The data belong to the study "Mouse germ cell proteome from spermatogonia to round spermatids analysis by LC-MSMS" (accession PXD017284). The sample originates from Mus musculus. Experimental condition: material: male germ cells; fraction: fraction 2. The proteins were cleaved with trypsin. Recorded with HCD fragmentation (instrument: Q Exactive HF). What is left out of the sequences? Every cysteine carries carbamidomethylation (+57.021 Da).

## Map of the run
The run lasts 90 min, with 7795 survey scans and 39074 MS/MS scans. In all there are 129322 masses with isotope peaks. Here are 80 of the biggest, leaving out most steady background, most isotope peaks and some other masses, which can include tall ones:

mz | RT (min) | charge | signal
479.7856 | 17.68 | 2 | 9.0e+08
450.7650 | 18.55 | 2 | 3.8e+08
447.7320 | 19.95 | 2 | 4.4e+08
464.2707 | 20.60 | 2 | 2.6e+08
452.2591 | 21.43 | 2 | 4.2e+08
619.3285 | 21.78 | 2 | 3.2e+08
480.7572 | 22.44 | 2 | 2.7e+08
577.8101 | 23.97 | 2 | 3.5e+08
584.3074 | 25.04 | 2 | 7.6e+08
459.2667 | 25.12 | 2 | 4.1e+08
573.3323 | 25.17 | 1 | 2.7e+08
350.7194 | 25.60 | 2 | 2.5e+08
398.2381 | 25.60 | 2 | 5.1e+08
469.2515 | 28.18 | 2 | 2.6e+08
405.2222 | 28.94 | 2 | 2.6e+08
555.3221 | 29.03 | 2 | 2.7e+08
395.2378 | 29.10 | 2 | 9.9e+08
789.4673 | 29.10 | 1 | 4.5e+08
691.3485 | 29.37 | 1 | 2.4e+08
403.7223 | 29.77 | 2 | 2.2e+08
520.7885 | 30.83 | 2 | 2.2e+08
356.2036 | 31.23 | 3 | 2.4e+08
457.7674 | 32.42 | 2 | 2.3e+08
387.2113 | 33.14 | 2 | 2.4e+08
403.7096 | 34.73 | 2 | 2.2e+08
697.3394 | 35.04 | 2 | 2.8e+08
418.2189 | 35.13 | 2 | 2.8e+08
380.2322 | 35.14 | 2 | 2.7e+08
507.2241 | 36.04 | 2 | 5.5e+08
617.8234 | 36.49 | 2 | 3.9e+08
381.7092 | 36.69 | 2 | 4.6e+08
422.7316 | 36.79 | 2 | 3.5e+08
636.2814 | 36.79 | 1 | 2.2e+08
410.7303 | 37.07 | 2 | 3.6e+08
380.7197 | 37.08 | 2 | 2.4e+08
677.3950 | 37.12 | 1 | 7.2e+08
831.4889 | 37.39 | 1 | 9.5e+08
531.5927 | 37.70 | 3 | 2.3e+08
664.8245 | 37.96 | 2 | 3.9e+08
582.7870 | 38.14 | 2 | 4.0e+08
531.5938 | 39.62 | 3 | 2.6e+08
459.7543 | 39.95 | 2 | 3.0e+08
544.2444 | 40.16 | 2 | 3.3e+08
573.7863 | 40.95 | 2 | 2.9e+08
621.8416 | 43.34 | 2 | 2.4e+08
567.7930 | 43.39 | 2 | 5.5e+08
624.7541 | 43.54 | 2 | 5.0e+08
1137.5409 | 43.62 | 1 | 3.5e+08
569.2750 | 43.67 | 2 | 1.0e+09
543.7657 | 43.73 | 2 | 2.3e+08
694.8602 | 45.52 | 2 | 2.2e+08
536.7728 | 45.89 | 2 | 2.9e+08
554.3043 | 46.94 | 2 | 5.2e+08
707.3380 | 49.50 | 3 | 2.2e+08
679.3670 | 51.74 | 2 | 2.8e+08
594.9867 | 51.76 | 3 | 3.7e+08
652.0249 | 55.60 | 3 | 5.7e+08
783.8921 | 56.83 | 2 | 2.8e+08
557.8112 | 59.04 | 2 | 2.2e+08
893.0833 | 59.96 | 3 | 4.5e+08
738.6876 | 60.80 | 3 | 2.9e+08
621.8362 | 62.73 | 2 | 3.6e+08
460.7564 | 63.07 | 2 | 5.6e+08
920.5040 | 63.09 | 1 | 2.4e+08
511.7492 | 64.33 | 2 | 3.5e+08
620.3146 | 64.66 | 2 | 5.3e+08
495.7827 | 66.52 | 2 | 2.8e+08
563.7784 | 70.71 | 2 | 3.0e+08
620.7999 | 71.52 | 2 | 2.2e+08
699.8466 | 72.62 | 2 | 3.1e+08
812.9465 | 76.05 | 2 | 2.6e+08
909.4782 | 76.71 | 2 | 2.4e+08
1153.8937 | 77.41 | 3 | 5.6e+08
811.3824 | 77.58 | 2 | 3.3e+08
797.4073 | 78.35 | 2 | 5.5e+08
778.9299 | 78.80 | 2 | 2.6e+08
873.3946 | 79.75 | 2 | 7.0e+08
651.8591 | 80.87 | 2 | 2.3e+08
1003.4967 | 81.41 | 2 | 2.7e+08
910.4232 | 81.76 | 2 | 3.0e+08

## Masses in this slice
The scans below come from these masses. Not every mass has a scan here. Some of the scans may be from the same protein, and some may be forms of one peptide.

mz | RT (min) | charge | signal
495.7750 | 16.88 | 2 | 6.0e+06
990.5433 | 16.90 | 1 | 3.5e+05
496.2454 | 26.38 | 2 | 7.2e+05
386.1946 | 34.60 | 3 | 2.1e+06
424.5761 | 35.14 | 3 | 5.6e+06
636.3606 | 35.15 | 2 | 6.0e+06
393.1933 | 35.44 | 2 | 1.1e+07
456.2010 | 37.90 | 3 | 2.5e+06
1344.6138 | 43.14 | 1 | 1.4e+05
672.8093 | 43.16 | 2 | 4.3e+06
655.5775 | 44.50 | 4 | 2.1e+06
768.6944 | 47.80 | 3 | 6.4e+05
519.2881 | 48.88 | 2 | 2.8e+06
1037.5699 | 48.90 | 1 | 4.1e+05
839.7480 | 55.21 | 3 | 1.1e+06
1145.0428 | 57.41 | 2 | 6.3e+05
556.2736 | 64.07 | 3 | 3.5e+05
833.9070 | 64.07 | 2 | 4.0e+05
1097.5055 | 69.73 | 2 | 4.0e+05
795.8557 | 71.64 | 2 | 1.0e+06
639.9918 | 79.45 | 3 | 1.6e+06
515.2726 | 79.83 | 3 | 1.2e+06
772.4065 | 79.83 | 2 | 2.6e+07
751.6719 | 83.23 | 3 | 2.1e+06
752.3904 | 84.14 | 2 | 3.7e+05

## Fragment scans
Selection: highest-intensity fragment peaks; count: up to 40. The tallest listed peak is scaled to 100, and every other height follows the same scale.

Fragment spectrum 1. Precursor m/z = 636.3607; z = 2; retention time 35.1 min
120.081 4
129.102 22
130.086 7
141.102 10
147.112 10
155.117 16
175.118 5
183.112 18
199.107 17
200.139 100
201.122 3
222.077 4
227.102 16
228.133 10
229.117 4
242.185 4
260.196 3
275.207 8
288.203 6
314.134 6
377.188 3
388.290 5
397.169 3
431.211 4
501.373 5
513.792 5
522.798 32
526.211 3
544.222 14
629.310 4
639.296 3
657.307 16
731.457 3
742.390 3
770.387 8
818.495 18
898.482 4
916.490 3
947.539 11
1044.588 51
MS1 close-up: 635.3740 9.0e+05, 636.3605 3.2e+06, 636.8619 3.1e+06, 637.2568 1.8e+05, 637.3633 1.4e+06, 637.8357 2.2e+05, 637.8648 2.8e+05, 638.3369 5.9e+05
Fragment ions: 147.112: y_1 +K, 275.207: y_2 +K, 388.290: y_3 +L, 501.373: y_4 +I, 731.457: y_6 +TE, 818.495: y_7 +S, 947.539: y_8 +E, 1044.588: y_9 +P, 522.798: y_9++, 228.133: b_2 +NI, 129.102: y_1-H2O, 130.086: y_1-NH3, 513.792: y_9-H2O++, 200.139: a_2, 199.107: int. PE-CO, 227.102: int. PE, 242.185: int. LK, 314.134: int. PES, 431.211: int. STEI, 544.222: int. PESTE, 657.307: int. PESTEI
Call: NIPESTEILKK
Conf.: 99%
Protein: Proteasome assembly chaperone 1 (Psmg1, Q9JK23)

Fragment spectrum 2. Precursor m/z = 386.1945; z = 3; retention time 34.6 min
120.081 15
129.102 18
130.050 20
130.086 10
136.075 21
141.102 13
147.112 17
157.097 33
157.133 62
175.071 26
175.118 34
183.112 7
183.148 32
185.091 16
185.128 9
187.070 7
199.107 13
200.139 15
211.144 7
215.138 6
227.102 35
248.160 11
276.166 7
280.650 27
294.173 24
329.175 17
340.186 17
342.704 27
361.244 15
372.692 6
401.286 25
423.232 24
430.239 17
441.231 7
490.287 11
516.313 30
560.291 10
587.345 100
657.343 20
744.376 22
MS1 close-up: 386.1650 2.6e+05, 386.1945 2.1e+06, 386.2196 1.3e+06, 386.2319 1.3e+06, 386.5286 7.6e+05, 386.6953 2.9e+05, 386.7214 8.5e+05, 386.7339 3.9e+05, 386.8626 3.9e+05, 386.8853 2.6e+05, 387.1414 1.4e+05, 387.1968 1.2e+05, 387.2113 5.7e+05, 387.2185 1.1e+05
Fragment ions: 175.118: y_1 +R, 276.166: y_2 +T, 423.232: y_3 +F, 560.291: y_4 +H, 280.650: y_4++, 657.343: y_5 +P, 329.175: y_5++, 744.376: y_6 +S, 372.692: y_6++, 175.071: a_2, 120.081: imm. F
Call: DSPISPHFTR
Conf.: 99%
Protein: Lipopolysaccharide-responsive and beige-like anchor protein (Lrba, Q9ESE1)

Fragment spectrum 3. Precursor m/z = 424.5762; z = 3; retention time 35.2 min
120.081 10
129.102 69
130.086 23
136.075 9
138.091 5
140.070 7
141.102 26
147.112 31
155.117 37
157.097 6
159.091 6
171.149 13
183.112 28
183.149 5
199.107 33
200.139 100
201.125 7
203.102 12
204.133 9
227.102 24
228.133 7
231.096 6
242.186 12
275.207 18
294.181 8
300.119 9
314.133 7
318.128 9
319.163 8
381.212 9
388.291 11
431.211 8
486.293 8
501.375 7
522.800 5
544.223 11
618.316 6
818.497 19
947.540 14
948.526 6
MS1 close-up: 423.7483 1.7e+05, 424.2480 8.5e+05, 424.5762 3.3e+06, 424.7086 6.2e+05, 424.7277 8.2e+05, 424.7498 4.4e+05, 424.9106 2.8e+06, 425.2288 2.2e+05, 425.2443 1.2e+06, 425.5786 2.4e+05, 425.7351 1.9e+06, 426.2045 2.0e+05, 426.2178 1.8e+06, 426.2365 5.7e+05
The same neutral mass as scan 1, in a different charge state and at about the same time. Shared peaks include scan 1's b_2, y_1, y_2, y_3, y_4, y_7, y_8 and y_9++.
Fragment ions: 147.112: y_1 +K, 275.207: y_2 +K, 388.291: y_3 +L, 501.375: y_4 +I, 818.497: y_7 +STE, 947.540: y_8 +E, 522.800: y_9++ +P, 228.133: b_2 +NI, 129.102: y_1-H2O, 130.086: y_1-NH3, 200.139: a_2, 300.119: int. EST-H2O, 314.133: int. PES, 318.128: int. EST, 431.211: int. STEI, 544.223: int. PESTE
Call: NIPESTEILKK
Conf.: 99%
Protein: Proteasome assembly chaperone 1 (Psmg1, Q9JK23)

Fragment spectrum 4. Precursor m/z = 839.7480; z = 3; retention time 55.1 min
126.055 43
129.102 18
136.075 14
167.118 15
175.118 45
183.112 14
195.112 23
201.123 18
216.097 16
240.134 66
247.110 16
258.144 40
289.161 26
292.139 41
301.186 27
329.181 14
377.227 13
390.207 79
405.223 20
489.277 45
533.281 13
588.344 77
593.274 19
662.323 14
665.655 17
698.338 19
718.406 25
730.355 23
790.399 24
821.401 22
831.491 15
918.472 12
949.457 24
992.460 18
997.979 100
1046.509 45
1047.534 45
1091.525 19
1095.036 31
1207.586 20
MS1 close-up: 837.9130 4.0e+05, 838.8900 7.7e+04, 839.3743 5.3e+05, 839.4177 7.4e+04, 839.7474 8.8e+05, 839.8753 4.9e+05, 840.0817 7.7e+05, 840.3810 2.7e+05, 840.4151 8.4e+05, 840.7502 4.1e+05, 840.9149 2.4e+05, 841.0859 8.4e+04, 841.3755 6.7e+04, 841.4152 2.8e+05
Fragment ions: 175.118: y_1 +R, 718.406: y_6, 831.491: y_7 +I, 1207.586: y_10 +CSE, 949.457: y_18++, 997.979: y_19++ +P, 1046.509: y_20++ +P, 1095.036: y_21++ +P, 201.123: b_2 +LS, 258.144: b_3 +G, 329.181: b_4 +A, 183.112: b_2-H2O, 240.134: b_3-H2O, 301.186: a_4, 216.097: int. SGA
Call: LSGAPPPPEGVGGGHCSEISTELIR
Conf.: 90%
Protein: Conserved oligomeric Golgi complex subunit 4 (Cog4, Q8R1U1)

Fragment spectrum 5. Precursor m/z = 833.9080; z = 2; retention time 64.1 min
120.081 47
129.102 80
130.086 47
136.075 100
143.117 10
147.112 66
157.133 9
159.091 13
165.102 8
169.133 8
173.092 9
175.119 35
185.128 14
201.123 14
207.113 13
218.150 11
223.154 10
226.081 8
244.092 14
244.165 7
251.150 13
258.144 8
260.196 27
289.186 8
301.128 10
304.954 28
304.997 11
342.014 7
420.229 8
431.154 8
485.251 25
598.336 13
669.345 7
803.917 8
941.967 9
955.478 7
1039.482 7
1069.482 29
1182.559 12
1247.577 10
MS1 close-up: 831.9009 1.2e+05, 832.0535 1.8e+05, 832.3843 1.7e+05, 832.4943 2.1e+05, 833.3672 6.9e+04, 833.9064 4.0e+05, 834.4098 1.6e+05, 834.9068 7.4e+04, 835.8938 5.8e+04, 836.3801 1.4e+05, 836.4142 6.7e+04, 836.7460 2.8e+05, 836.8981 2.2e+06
Fragment ions: 147.112: y_1 +K, 218.150: y_2 +A, 289.186: y_3 +A, 420.229: y_4 +M, 1069.482: y_9, 1182.559: y_10 +L, 185.128: b_2 +IA, 485.251: b_4 +YH, 598.336: b_5 +L, 955.478: b_8 +LED, 1247.577: b_10 +YE, 129.102: y_1-H2O, 130.086: y_1-NH3, 201.123: y_2-NH3, 157.133: a_2, 223.154: int. HL-CO, 251.150: int. HL, 301.128: int. YH, 136.075: imm. Y
Call: IAYHLLEDYEMAAK
Conf.: 99%
Protein: N-alpha-acetyltransferase 15, NatA auxiliary subunit (Naa15, Q80UM3)

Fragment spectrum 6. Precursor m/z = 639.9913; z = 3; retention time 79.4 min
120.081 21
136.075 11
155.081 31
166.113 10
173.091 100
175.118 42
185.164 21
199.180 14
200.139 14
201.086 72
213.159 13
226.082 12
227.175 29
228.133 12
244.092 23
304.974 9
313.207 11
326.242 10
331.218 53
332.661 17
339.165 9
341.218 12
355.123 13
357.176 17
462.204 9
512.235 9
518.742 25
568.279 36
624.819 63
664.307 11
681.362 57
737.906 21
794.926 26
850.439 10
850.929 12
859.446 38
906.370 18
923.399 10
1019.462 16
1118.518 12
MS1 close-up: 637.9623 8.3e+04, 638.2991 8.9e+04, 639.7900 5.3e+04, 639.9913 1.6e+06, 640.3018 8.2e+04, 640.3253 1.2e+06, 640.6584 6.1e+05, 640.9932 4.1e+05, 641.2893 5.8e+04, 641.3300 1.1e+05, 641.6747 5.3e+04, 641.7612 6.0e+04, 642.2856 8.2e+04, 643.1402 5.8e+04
Fragment ions: 175.118: y_1 +R, 331.218: y_2 +R, 166.113: y_2++, 332.661: y_5++ +MSD, 923.399: y_8 +GSD, 462.204: y_8++, 518.742: y_9++ +L, 568.279: y_10++ +V, 624.819: y_11++ +L, 681.362: y_12++ +L, 737.906: y_13++ +L, 794.926: y_14++ +N, 859.446: y_15++ +E, 201.086: b_2 +AE, 313.207: y_2-H2O, 906.370: y_8-NH3, 1019.462: y_9-NH3, 1118.518: y_10-NH3, 850.439: y_15-H2O++, 850.929: y_15-NH3++, 173.091: a_2, 185.164: int. LV-CO, 199.180: int. LL-CO, 200.139: int. NL-CO, 213.159: int. LV, 226.082: int. EN-H2O, 227.175: int. LL, 228.133: int. NL, 244.092: int. EN, 326.242: int. LLV, 339.165: int. ENL-H2O, 341.218: int. NLL, 357.176: int. ENL
Call: AEENLLLVLGSDMSDRR
Conf.: 99%
Protein: Conserved oligomeric Golgi complex subunit 4 (Cog4, Q8R1U1)

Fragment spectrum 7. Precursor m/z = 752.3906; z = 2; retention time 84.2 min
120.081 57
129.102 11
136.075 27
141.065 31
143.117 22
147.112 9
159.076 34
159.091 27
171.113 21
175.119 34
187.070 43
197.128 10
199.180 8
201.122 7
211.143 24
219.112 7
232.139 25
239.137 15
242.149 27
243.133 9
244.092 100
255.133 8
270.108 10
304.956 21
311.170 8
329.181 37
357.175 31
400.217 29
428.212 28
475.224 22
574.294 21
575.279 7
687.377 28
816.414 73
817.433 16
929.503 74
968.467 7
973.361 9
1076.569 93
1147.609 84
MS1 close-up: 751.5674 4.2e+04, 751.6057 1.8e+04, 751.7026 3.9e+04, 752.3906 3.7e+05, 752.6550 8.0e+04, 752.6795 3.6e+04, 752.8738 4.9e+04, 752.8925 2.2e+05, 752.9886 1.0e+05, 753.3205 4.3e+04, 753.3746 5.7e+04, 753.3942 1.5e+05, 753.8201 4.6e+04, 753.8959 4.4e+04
Fragment ions: 175.119: y_1 +R, 232.139: y_2 +G, 475.224: y_4 +NE, 574.294: y_5 +V, 687.377: y_6 +L, 816.414: y_7 +E, 929.503: y_8 +I, 1076.569: y_9 +F, 1147.609: y_10 +A, 187.070: b_2 +N(+0.98)A, 244.092: b_3 +G, 357.175: b_4 +L, 428.212: b_5 +A, 575.279: b_6 +F, 159.076: a_2, 329.181: a_4, 400.217: a_5, 143.117: int. GL-CO, 171.113: int. GL, 219.112: int. AF, 242.149: int. AGL, 243.133: int. IE, 120.081: imm. F
Call: N(+0.98)AGLAFIELVNEGR
Conf.: 98%
Protein: Lipopolysaccharide-responsive and beige-like anchor protein (Lrba, Q9ESE1)

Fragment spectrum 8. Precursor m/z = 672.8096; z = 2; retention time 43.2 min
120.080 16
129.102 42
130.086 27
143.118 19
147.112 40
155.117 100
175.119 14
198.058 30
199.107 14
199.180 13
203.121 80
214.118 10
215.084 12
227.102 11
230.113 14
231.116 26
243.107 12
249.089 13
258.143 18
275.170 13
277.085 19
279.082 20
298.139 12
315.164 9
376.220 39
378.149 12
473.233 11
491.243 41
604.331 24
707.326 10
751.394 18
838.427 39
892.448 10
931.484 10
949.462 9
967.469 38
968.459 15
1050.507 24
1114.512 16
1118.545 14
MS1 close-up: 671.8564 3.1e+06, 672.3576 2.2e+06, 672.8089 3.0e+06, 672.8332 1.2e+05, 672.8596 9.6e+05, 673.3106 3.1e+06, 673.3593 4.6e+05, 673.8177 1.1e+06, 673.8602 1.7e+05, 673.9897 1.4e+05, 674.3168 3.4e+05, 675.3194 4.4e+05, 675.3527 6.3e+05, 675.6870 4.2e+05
Fragment ions: 147.112: y_1 +K, 275.170: y_2 +Q, 376.220: y_3 +T, 491.243: y_4 +D, 604.331: y_5 +I, 751.394: y_6 +F, 838.427: y_7 +S, 967.469: y_8 +E, 1114.512: y_9 +M(+15.99), 231.116: b_2 +VM, 378.149: b_3 +M(+15.99), 129.102: y_1-H2O, 130.086: y_1-NH3, 258.143: y_2-NH3, 473.233: y_4-H2O, 949.462: y_8-H2O, 1050.507: y_9-CH4SO, 203.121: a_2, 230.113: int. TQ, 249.089: int. M(+15.99)E-CO, 277.085: int. M(+15.99)E, 279.082: int. MM(+15.99), 120.080: imm. F
Call: VMM(+15.99)ESFIDTQK
Conf.: 99%
Protein: DNA replication licensing factor MCM2 (Mcm2, P97310)

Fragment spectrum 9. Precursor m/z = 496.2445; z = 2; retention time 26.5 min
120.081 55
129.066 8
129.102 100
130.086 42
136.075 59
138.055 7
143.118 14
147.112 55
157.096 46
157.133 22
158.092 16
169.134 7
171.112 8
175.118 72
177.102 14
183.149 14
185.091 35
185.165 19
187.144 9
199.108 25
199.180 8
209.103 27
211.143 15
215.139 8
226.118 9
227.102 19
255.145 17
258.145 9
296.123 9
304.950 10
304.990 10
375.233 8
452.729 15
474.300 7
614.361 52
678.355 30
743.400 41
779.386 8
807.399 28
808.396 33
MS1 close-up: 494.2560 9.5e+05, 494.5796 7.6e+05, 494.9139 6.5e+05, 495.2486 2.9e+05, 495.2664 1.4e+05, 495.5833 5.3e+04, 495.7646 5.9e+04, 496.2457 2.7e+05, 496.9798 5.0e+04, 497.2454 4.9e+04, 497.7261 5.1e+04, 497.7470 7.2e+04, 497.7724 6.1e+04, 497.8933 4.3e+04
Fragment ions: 175.118: y_1 +R, 375.233: y_3 +SL, 474.300: y_4 +V, 678.355: y_6 +GM(+15.99), 807.399: y_7 +E, 452.729: y_8++ +P, 185.091: b_2 +SP, 158.092: y_1-NH3, 614.361: y_6-CH4SO, 743.400: y_7-CH4SO, 296.123: b_3-H2O, 157.096: a_2
Call: SPEGM(+15.99)VSLR
Conf.: 99%
Protein: Nucleolar protein 6 (Nol6, Q8R5K4)

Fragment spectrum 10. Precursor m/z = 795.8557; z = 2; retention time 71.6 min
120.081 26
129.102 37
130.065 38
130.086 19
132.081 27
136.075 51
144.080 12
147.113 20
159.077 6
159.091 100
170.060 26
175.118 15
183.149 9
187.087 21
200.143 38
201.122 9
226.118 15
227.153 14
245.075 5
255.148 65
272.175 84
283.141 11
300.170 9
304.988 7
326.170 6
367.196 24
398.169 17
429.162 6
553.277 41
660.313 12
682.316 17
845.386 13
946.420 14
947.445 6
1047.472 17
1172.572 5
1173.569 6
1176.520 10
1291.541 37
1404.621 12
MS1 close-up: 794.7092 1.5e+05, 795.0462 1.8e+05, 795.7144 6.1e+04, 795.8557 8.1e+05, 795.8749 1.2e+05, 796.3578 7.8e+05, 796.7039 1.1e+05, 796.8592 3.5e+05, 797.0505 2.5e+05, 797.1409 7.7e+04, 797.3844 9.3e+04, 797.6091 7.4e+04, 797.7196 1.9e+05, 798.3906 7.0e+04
Fragment ions: 147.113: y_1 +K, 367.196: y_3 +GY, 553.277: y_4 +W, 682.316: y_5 +E, 845.386: y_6 +Y, 946.420: y_7 +T, 1047.472: y_8 +T, 1176.520: y_9 +E, 1291.541: y_10 +D, 1404.621: y_11 +L, 300.170: b_2 +WL, 129.102: y_1-H2O, 130.086: y_1-NH3, 272.175: a_2, 245.075: int. DE, 136.075: imm. Y, 159.091: imm. W
Call: WLDETTYEWGYK
Conf.: 99%
Protein: SMC5-SMC6 complex localization factor protein 1 (Slf1, Q8R3P9)

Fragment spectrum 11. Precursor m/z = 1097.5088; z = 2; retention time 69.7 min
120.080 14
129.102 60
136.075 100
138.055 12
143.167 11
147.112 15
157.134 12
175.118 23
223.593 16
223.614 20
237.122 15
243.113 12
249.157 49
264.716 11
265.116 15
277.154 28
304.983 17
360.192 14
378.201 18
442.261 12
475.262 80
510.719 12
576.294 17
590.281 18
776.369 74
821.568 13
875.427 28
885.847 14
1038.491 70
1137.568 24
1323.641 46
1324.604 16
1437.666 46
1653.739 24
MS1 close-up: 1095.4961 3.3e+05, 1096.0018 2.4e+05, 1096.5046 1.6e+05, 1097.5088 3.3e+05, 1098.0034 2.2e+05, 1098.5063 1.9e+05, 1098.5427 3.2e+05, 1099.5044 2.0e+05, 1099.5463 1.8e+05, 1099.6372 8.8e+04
Fragment ions: 175.118: y_1 +R, 475.262: y_4 +VNS, 590.281: y_5 +D, 776.369: y_6 +W, 875.427: y_7 +V, 1038.491: y_8 +Y, 1137.568: y_9 +V, 1323.641: y_11 +GE, 1437.666: y_12 +N, 1653.739: y_14 +SE, 277.154: b_2 +IY, 378.201: b_3 +T, 360.192: b_3-H2O, 249.157: a_2, 237.122: int. YT-CO, 265.116: int. YT, 136.075: imm. Y
Call: IYTYSENGEVYVWDVNSR
Conf.: 90%
Protein: U3 small nucleolar RNA-associated protein 18 homolog (Utp18, Q5SSI6)

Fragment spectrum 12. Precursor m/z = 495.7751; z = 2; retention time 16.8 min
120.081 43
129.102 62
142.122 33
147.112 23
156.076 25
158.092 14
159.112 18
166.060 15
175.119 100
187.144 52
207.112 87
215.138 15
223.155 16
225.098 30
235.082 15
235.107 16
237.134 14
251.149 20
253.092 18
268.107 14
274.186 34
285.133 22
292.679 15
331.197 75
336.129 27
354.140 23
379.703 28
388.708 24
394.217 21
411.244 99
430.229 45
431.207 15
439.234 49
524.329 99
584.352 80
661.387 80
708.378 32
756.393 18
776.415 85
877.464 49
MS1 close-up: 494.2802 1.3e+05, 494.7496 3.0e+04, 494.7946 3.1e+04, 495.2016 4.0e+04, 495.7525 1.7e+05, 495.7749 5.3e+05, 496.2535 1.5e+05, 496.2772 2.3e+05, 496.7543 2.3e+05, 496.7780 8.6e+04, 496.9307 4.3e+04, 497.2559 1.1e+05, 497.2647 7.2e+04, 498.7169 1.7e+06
Fragment ions: 175.119: y_1 +R, 274.186: y_2 +V, 411.244: y_3 +H, 524.329: y_4 +I, 661.387: y_5 +H, 331.197: y_5++, 776.415: y_6 +N(+0.98), 388.708: y_6++, 877.464: y_7 +T, 439.234: y_7++, 215.138: b_2 +IT, 158.092: y_1-NH3, 394.217: y_3-NH3, 430.229: y_7-H2O++, 187.144: a_2, 223.155: int. HI-CO, 225.098: int. N(+0.98)H-CO, 237.134: int. HV, 251.149: int. HI, 253.092: int. N(+0.98)H, 336.129: int. TN(+0.98)H-H2O, 354.140: int. TN(+0.98)H
Call: ITN(+0.98)HIHVR
Conf.: 99%
Protein: DNA replication licensing factor MCM2 (Mcm2, P97310)

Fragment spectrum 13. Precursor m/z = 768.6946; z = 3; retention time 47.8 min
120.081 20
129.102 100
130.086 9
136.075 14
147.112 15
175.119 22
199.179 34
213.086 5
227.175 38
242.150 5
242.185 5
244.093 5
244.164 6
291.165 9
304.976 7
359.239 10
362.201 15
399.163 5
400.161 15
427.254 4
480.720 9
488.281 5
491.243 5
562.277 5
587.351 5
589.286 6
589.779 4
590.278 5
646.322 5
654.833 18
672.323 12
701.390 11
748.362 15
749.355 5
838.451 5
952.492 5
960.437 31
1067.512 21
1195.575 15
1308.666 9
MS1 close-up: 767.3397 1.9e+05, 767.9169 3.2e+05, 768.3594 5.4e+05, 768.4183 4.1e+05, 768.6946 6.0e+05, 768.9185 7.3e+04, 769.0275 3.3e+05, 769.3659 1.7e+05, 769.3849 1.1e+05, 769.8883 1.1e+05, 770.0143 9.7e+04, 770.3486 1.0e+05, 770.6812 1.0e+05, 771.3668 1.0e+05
Fragment ions: 147.112: y_1 +K, 291.165: y_3 +GS, 362.201: y_4 +A, 491.243: y_5 +E, 562.277: y_6 +A, 748.362: y_7 +W, 960.437: y_9 +PD, 480.720: y_9++, 242.185: b_2 +LK, 672.323: b_12++, 129.102: y_1-H2O, 130.086: y_1-NH3, 399.163: int. PDW, 120.081: imm. F
Call: LKEEFQHAM(+15.99)GGVPDWAEAGSK with an M+1 precursor
Conf.: 90%
Protein: U3 small nucleolar RNA-associated protein 18 homolog (Utp18, Q5SSI6)

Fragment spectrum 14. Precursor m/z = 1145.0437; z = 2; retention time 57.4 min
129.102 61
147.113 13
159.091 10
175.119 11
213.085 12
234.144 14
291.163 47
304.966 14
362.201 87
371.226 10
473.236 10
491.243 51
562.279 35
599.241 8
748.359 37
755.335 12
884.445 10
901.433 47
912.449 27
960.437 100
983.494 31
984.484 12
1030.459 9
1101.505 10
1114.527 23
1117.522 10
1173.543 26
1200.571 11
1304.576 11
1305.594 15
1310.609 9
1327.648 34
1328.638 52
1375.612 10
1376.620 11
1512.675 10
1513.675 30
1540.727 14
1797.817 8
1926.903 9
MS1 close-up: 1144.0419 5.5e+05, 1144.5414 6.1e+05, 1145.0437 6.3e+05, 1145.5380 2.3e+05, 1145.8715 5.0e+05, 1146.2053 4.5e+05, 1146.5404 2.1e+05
Fragment ions: 147.113: y_1 +K, 234.144: y_2 +S, 291.163: y_3 +G, 362.201: y_4 +A, 491.243: y_5 +E, 562.279: y_6 +A, 748.359: y_7 +W, 960.437: y_9 +PD, 1173.543: y_12 +GGV, 1304.576: y_13 +M, 1375.612: y_14 +A, 1512.675: y_15 +H, 371.226: b_3 +LKE, 912.449: b_7, 983.494: b_8 +A, 1114.527: b_9 +M, 1327.648: b_12 +GGV, 129.102: y_1-H2O, 473.236: y_5-H2O, 1310.609: b_12-NH3, 213.085: int. PD, 599.241: int. PDWAE, 159.091: imm. W, 1376.620: y_14 13C, 1513.675: y_15 13C
Call: LKEEFQHAMGGVPDWAEAGSK with an M+2 precursor
Conf.: 98%
Protein: U3 small nucleolar RNA-associated protein 18 homolog (Utp18, Q5SSI6)

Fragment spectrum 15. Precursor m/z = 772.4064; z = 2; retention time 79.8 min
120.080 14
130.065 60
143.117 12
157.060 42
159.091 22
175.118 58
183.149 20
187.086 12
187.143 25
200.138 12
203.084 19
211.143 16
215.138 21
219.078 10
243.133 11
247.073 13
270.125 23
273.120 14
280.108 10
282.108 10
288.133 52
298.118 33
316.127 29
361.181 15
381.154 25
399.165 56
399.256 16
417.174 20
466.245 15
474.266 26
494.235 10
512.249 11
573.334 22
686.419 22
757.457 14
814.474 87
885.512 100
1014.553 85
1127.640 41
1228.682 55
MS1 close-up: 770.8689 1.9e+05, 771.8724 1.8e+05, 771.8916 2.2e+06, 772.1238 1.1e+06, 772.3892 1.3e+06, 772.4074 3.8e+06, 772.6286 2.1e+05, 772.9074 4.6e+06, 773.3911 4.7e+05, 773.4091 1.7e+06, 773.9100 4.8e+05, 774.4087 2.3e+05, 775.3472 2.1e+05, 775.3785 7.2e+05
Fragment ions: 175.118: y_1 +R, 361.181: y_3 +AD, 474.266: y_4 +L, 573.334: y_5 +V, 686.419: y_6 +L, 757.457: y_7 +A, 814.474: y_8 +G, 885.512: y_9 +A, 1014.553: y_10 +E, 1127.640: y_11 +L, 1228.682: y_12 +T, 316.127: b_2 +EW, 417.174: b_3 +T, 273.120: y_2-NH3, 298.118: b_2-H2O, 399.165: b_3-H2O, 512.249: b_4-H2O, 288.133: a_2, 187.143: int. TL-CO, 215.138: int. TL, 243.133: int. LE, 159.091: imm. W
Call: EWTLEAGALVLADR
Conf.: 99%
Protein: DNA replication licensing factor MCM2 (Mcm2, P97310)

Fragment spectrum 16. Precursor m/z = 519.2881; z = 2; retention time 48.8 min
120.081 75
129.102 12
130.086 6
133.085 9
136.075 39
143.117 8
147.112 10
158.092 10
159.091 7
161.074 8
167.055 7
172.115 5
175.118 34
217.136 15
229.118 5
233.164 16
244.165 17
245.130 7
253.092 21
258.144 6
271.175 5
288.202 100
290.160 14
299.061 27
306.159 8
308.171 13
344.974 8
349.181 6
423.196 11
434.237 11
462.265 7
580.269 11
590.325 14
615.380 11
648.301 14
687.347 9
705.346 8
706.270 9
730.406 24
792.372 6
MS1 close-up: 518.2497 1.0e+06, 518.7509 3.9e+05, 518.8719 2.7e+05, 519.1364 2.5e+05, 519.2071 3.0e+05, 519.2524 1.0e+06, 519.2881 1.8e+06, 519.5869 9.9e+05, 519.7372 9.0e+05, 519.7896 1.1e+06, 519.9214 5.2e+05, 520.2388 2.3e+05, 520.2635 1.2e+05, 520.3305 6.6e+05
Fragment ions: 175.118: y_1 +R, 288.202: y_2 +I, 615.380: y_5 +LVD, 730.406: y_6 +D, 434.237: y_7++ +H, 308.171: b_3 +GLH, 423.196: b_4 +D, 158.092: y_1-NH3, 271.175: y_2-NH3, 290.160: b_3-H2O, 143.117: a_2
Call: GLHDLVDIR
Conf.: 99%
Protein: Bromodomain-containing protein 8 (Brd8, Q8R3B7)

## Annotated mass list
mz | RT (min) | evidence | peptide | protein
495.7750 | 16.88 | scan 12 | ITN(+0.98)HIHVR | Mcm2
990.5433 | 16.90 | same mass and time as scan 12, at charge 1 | ITN(+0.98)HIHVR | Mcm2
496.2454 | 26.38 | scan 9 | SPEGM(+15.99)VSLR | Nol6
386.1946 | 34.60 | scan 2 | DSPISPHFTR | Lrba
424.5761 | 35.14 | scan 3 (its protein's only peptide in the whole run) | NIPESTEILKK | Psmg1 (rests on one peptide)
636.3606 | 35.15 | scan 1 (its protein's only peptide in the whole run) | NIPESTEILKK | Psmg1 (rests on one peptide)
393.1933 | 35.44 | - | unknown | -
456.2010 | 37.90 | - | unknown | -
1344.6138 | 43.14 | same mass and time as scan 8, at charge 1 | VMM(+15.99)ESFIDTQK | Mcm2
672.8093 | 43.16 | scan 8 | VMM(+15.99)ESFIDTQK | Mcm2
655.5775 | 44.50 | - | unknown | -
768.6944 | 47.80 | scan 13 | LKEEFQHAM(+15.99)GGVPDWAEAGSK with an M+1 precursor | Utp18
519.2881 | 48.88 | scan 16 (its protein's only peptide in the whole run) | GLHDLVDIR | Brd8 (rests on one peptide)
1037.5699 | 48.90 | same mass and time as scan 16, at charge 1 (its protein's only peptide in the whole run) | GLHDLVDIR | Brd8 (rests on one peptide)
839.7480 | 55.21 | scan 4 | LSGAPPPPEGVGGGHCSEISTELIR | Cog4
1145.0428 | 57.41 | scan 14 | LKEEFQHAMGGVPDWAEAGSK with an M+2 precursor | Utp18
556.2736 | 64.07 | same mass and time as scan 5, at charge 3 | IAYHLLEDYEMAAK | Naa15
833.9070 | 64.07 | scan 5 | IAYHLLEDYEMAAK | Naa15
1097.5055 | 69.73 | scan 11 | IYTYSENGEVYVWDVNSR | Utp18
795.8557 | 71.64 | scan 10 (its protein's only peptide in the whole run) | WLDETTYEWGYK | Slf1 (rests on one peptide)
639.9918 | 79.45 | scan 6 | AEENLLLVLGSDMSDRR | Cog4
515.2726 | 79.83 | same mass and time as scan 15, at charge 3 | EWTLEAGALVLADR | Mcm2
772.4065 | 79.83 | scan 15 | EWTLEAGALVLADR | Mcm2
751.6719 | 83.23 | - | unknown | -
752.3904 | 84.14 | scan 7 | N(+0.98)AGLAFIELVNEGR | Lrba

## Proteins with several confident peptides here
- Scans 2 and 7: 2 peptides of Lipopolysaccharide-responsive and beige-like anchor protein (Lrba, Q9ESE1). These scans cover residues 978-987 and 1873-1886 of its 2856 residues.
- Scans 4 and 6: 2 peptides of Conserved oligomeric Golgi complex subunit 4 (Cog4, Q8R1U1). These scans cover residues 10-34 and 247-263 of its 785 residues.
- Scans 8, 12 and 15: 3 peptides of DNA replication licensing factor MCM2 (Mcm2, P97310). These scans cover residues 277-284, 568-581 and 797-807 of its 904 residues.
- Scans 11, 13 and 14: 2 peptides of U3 small nucleolar RNA-associated protein 18 homolog (Utp18, Q5SSI6). These scans cover residues 177-197 and 393-410 of its 552 residues.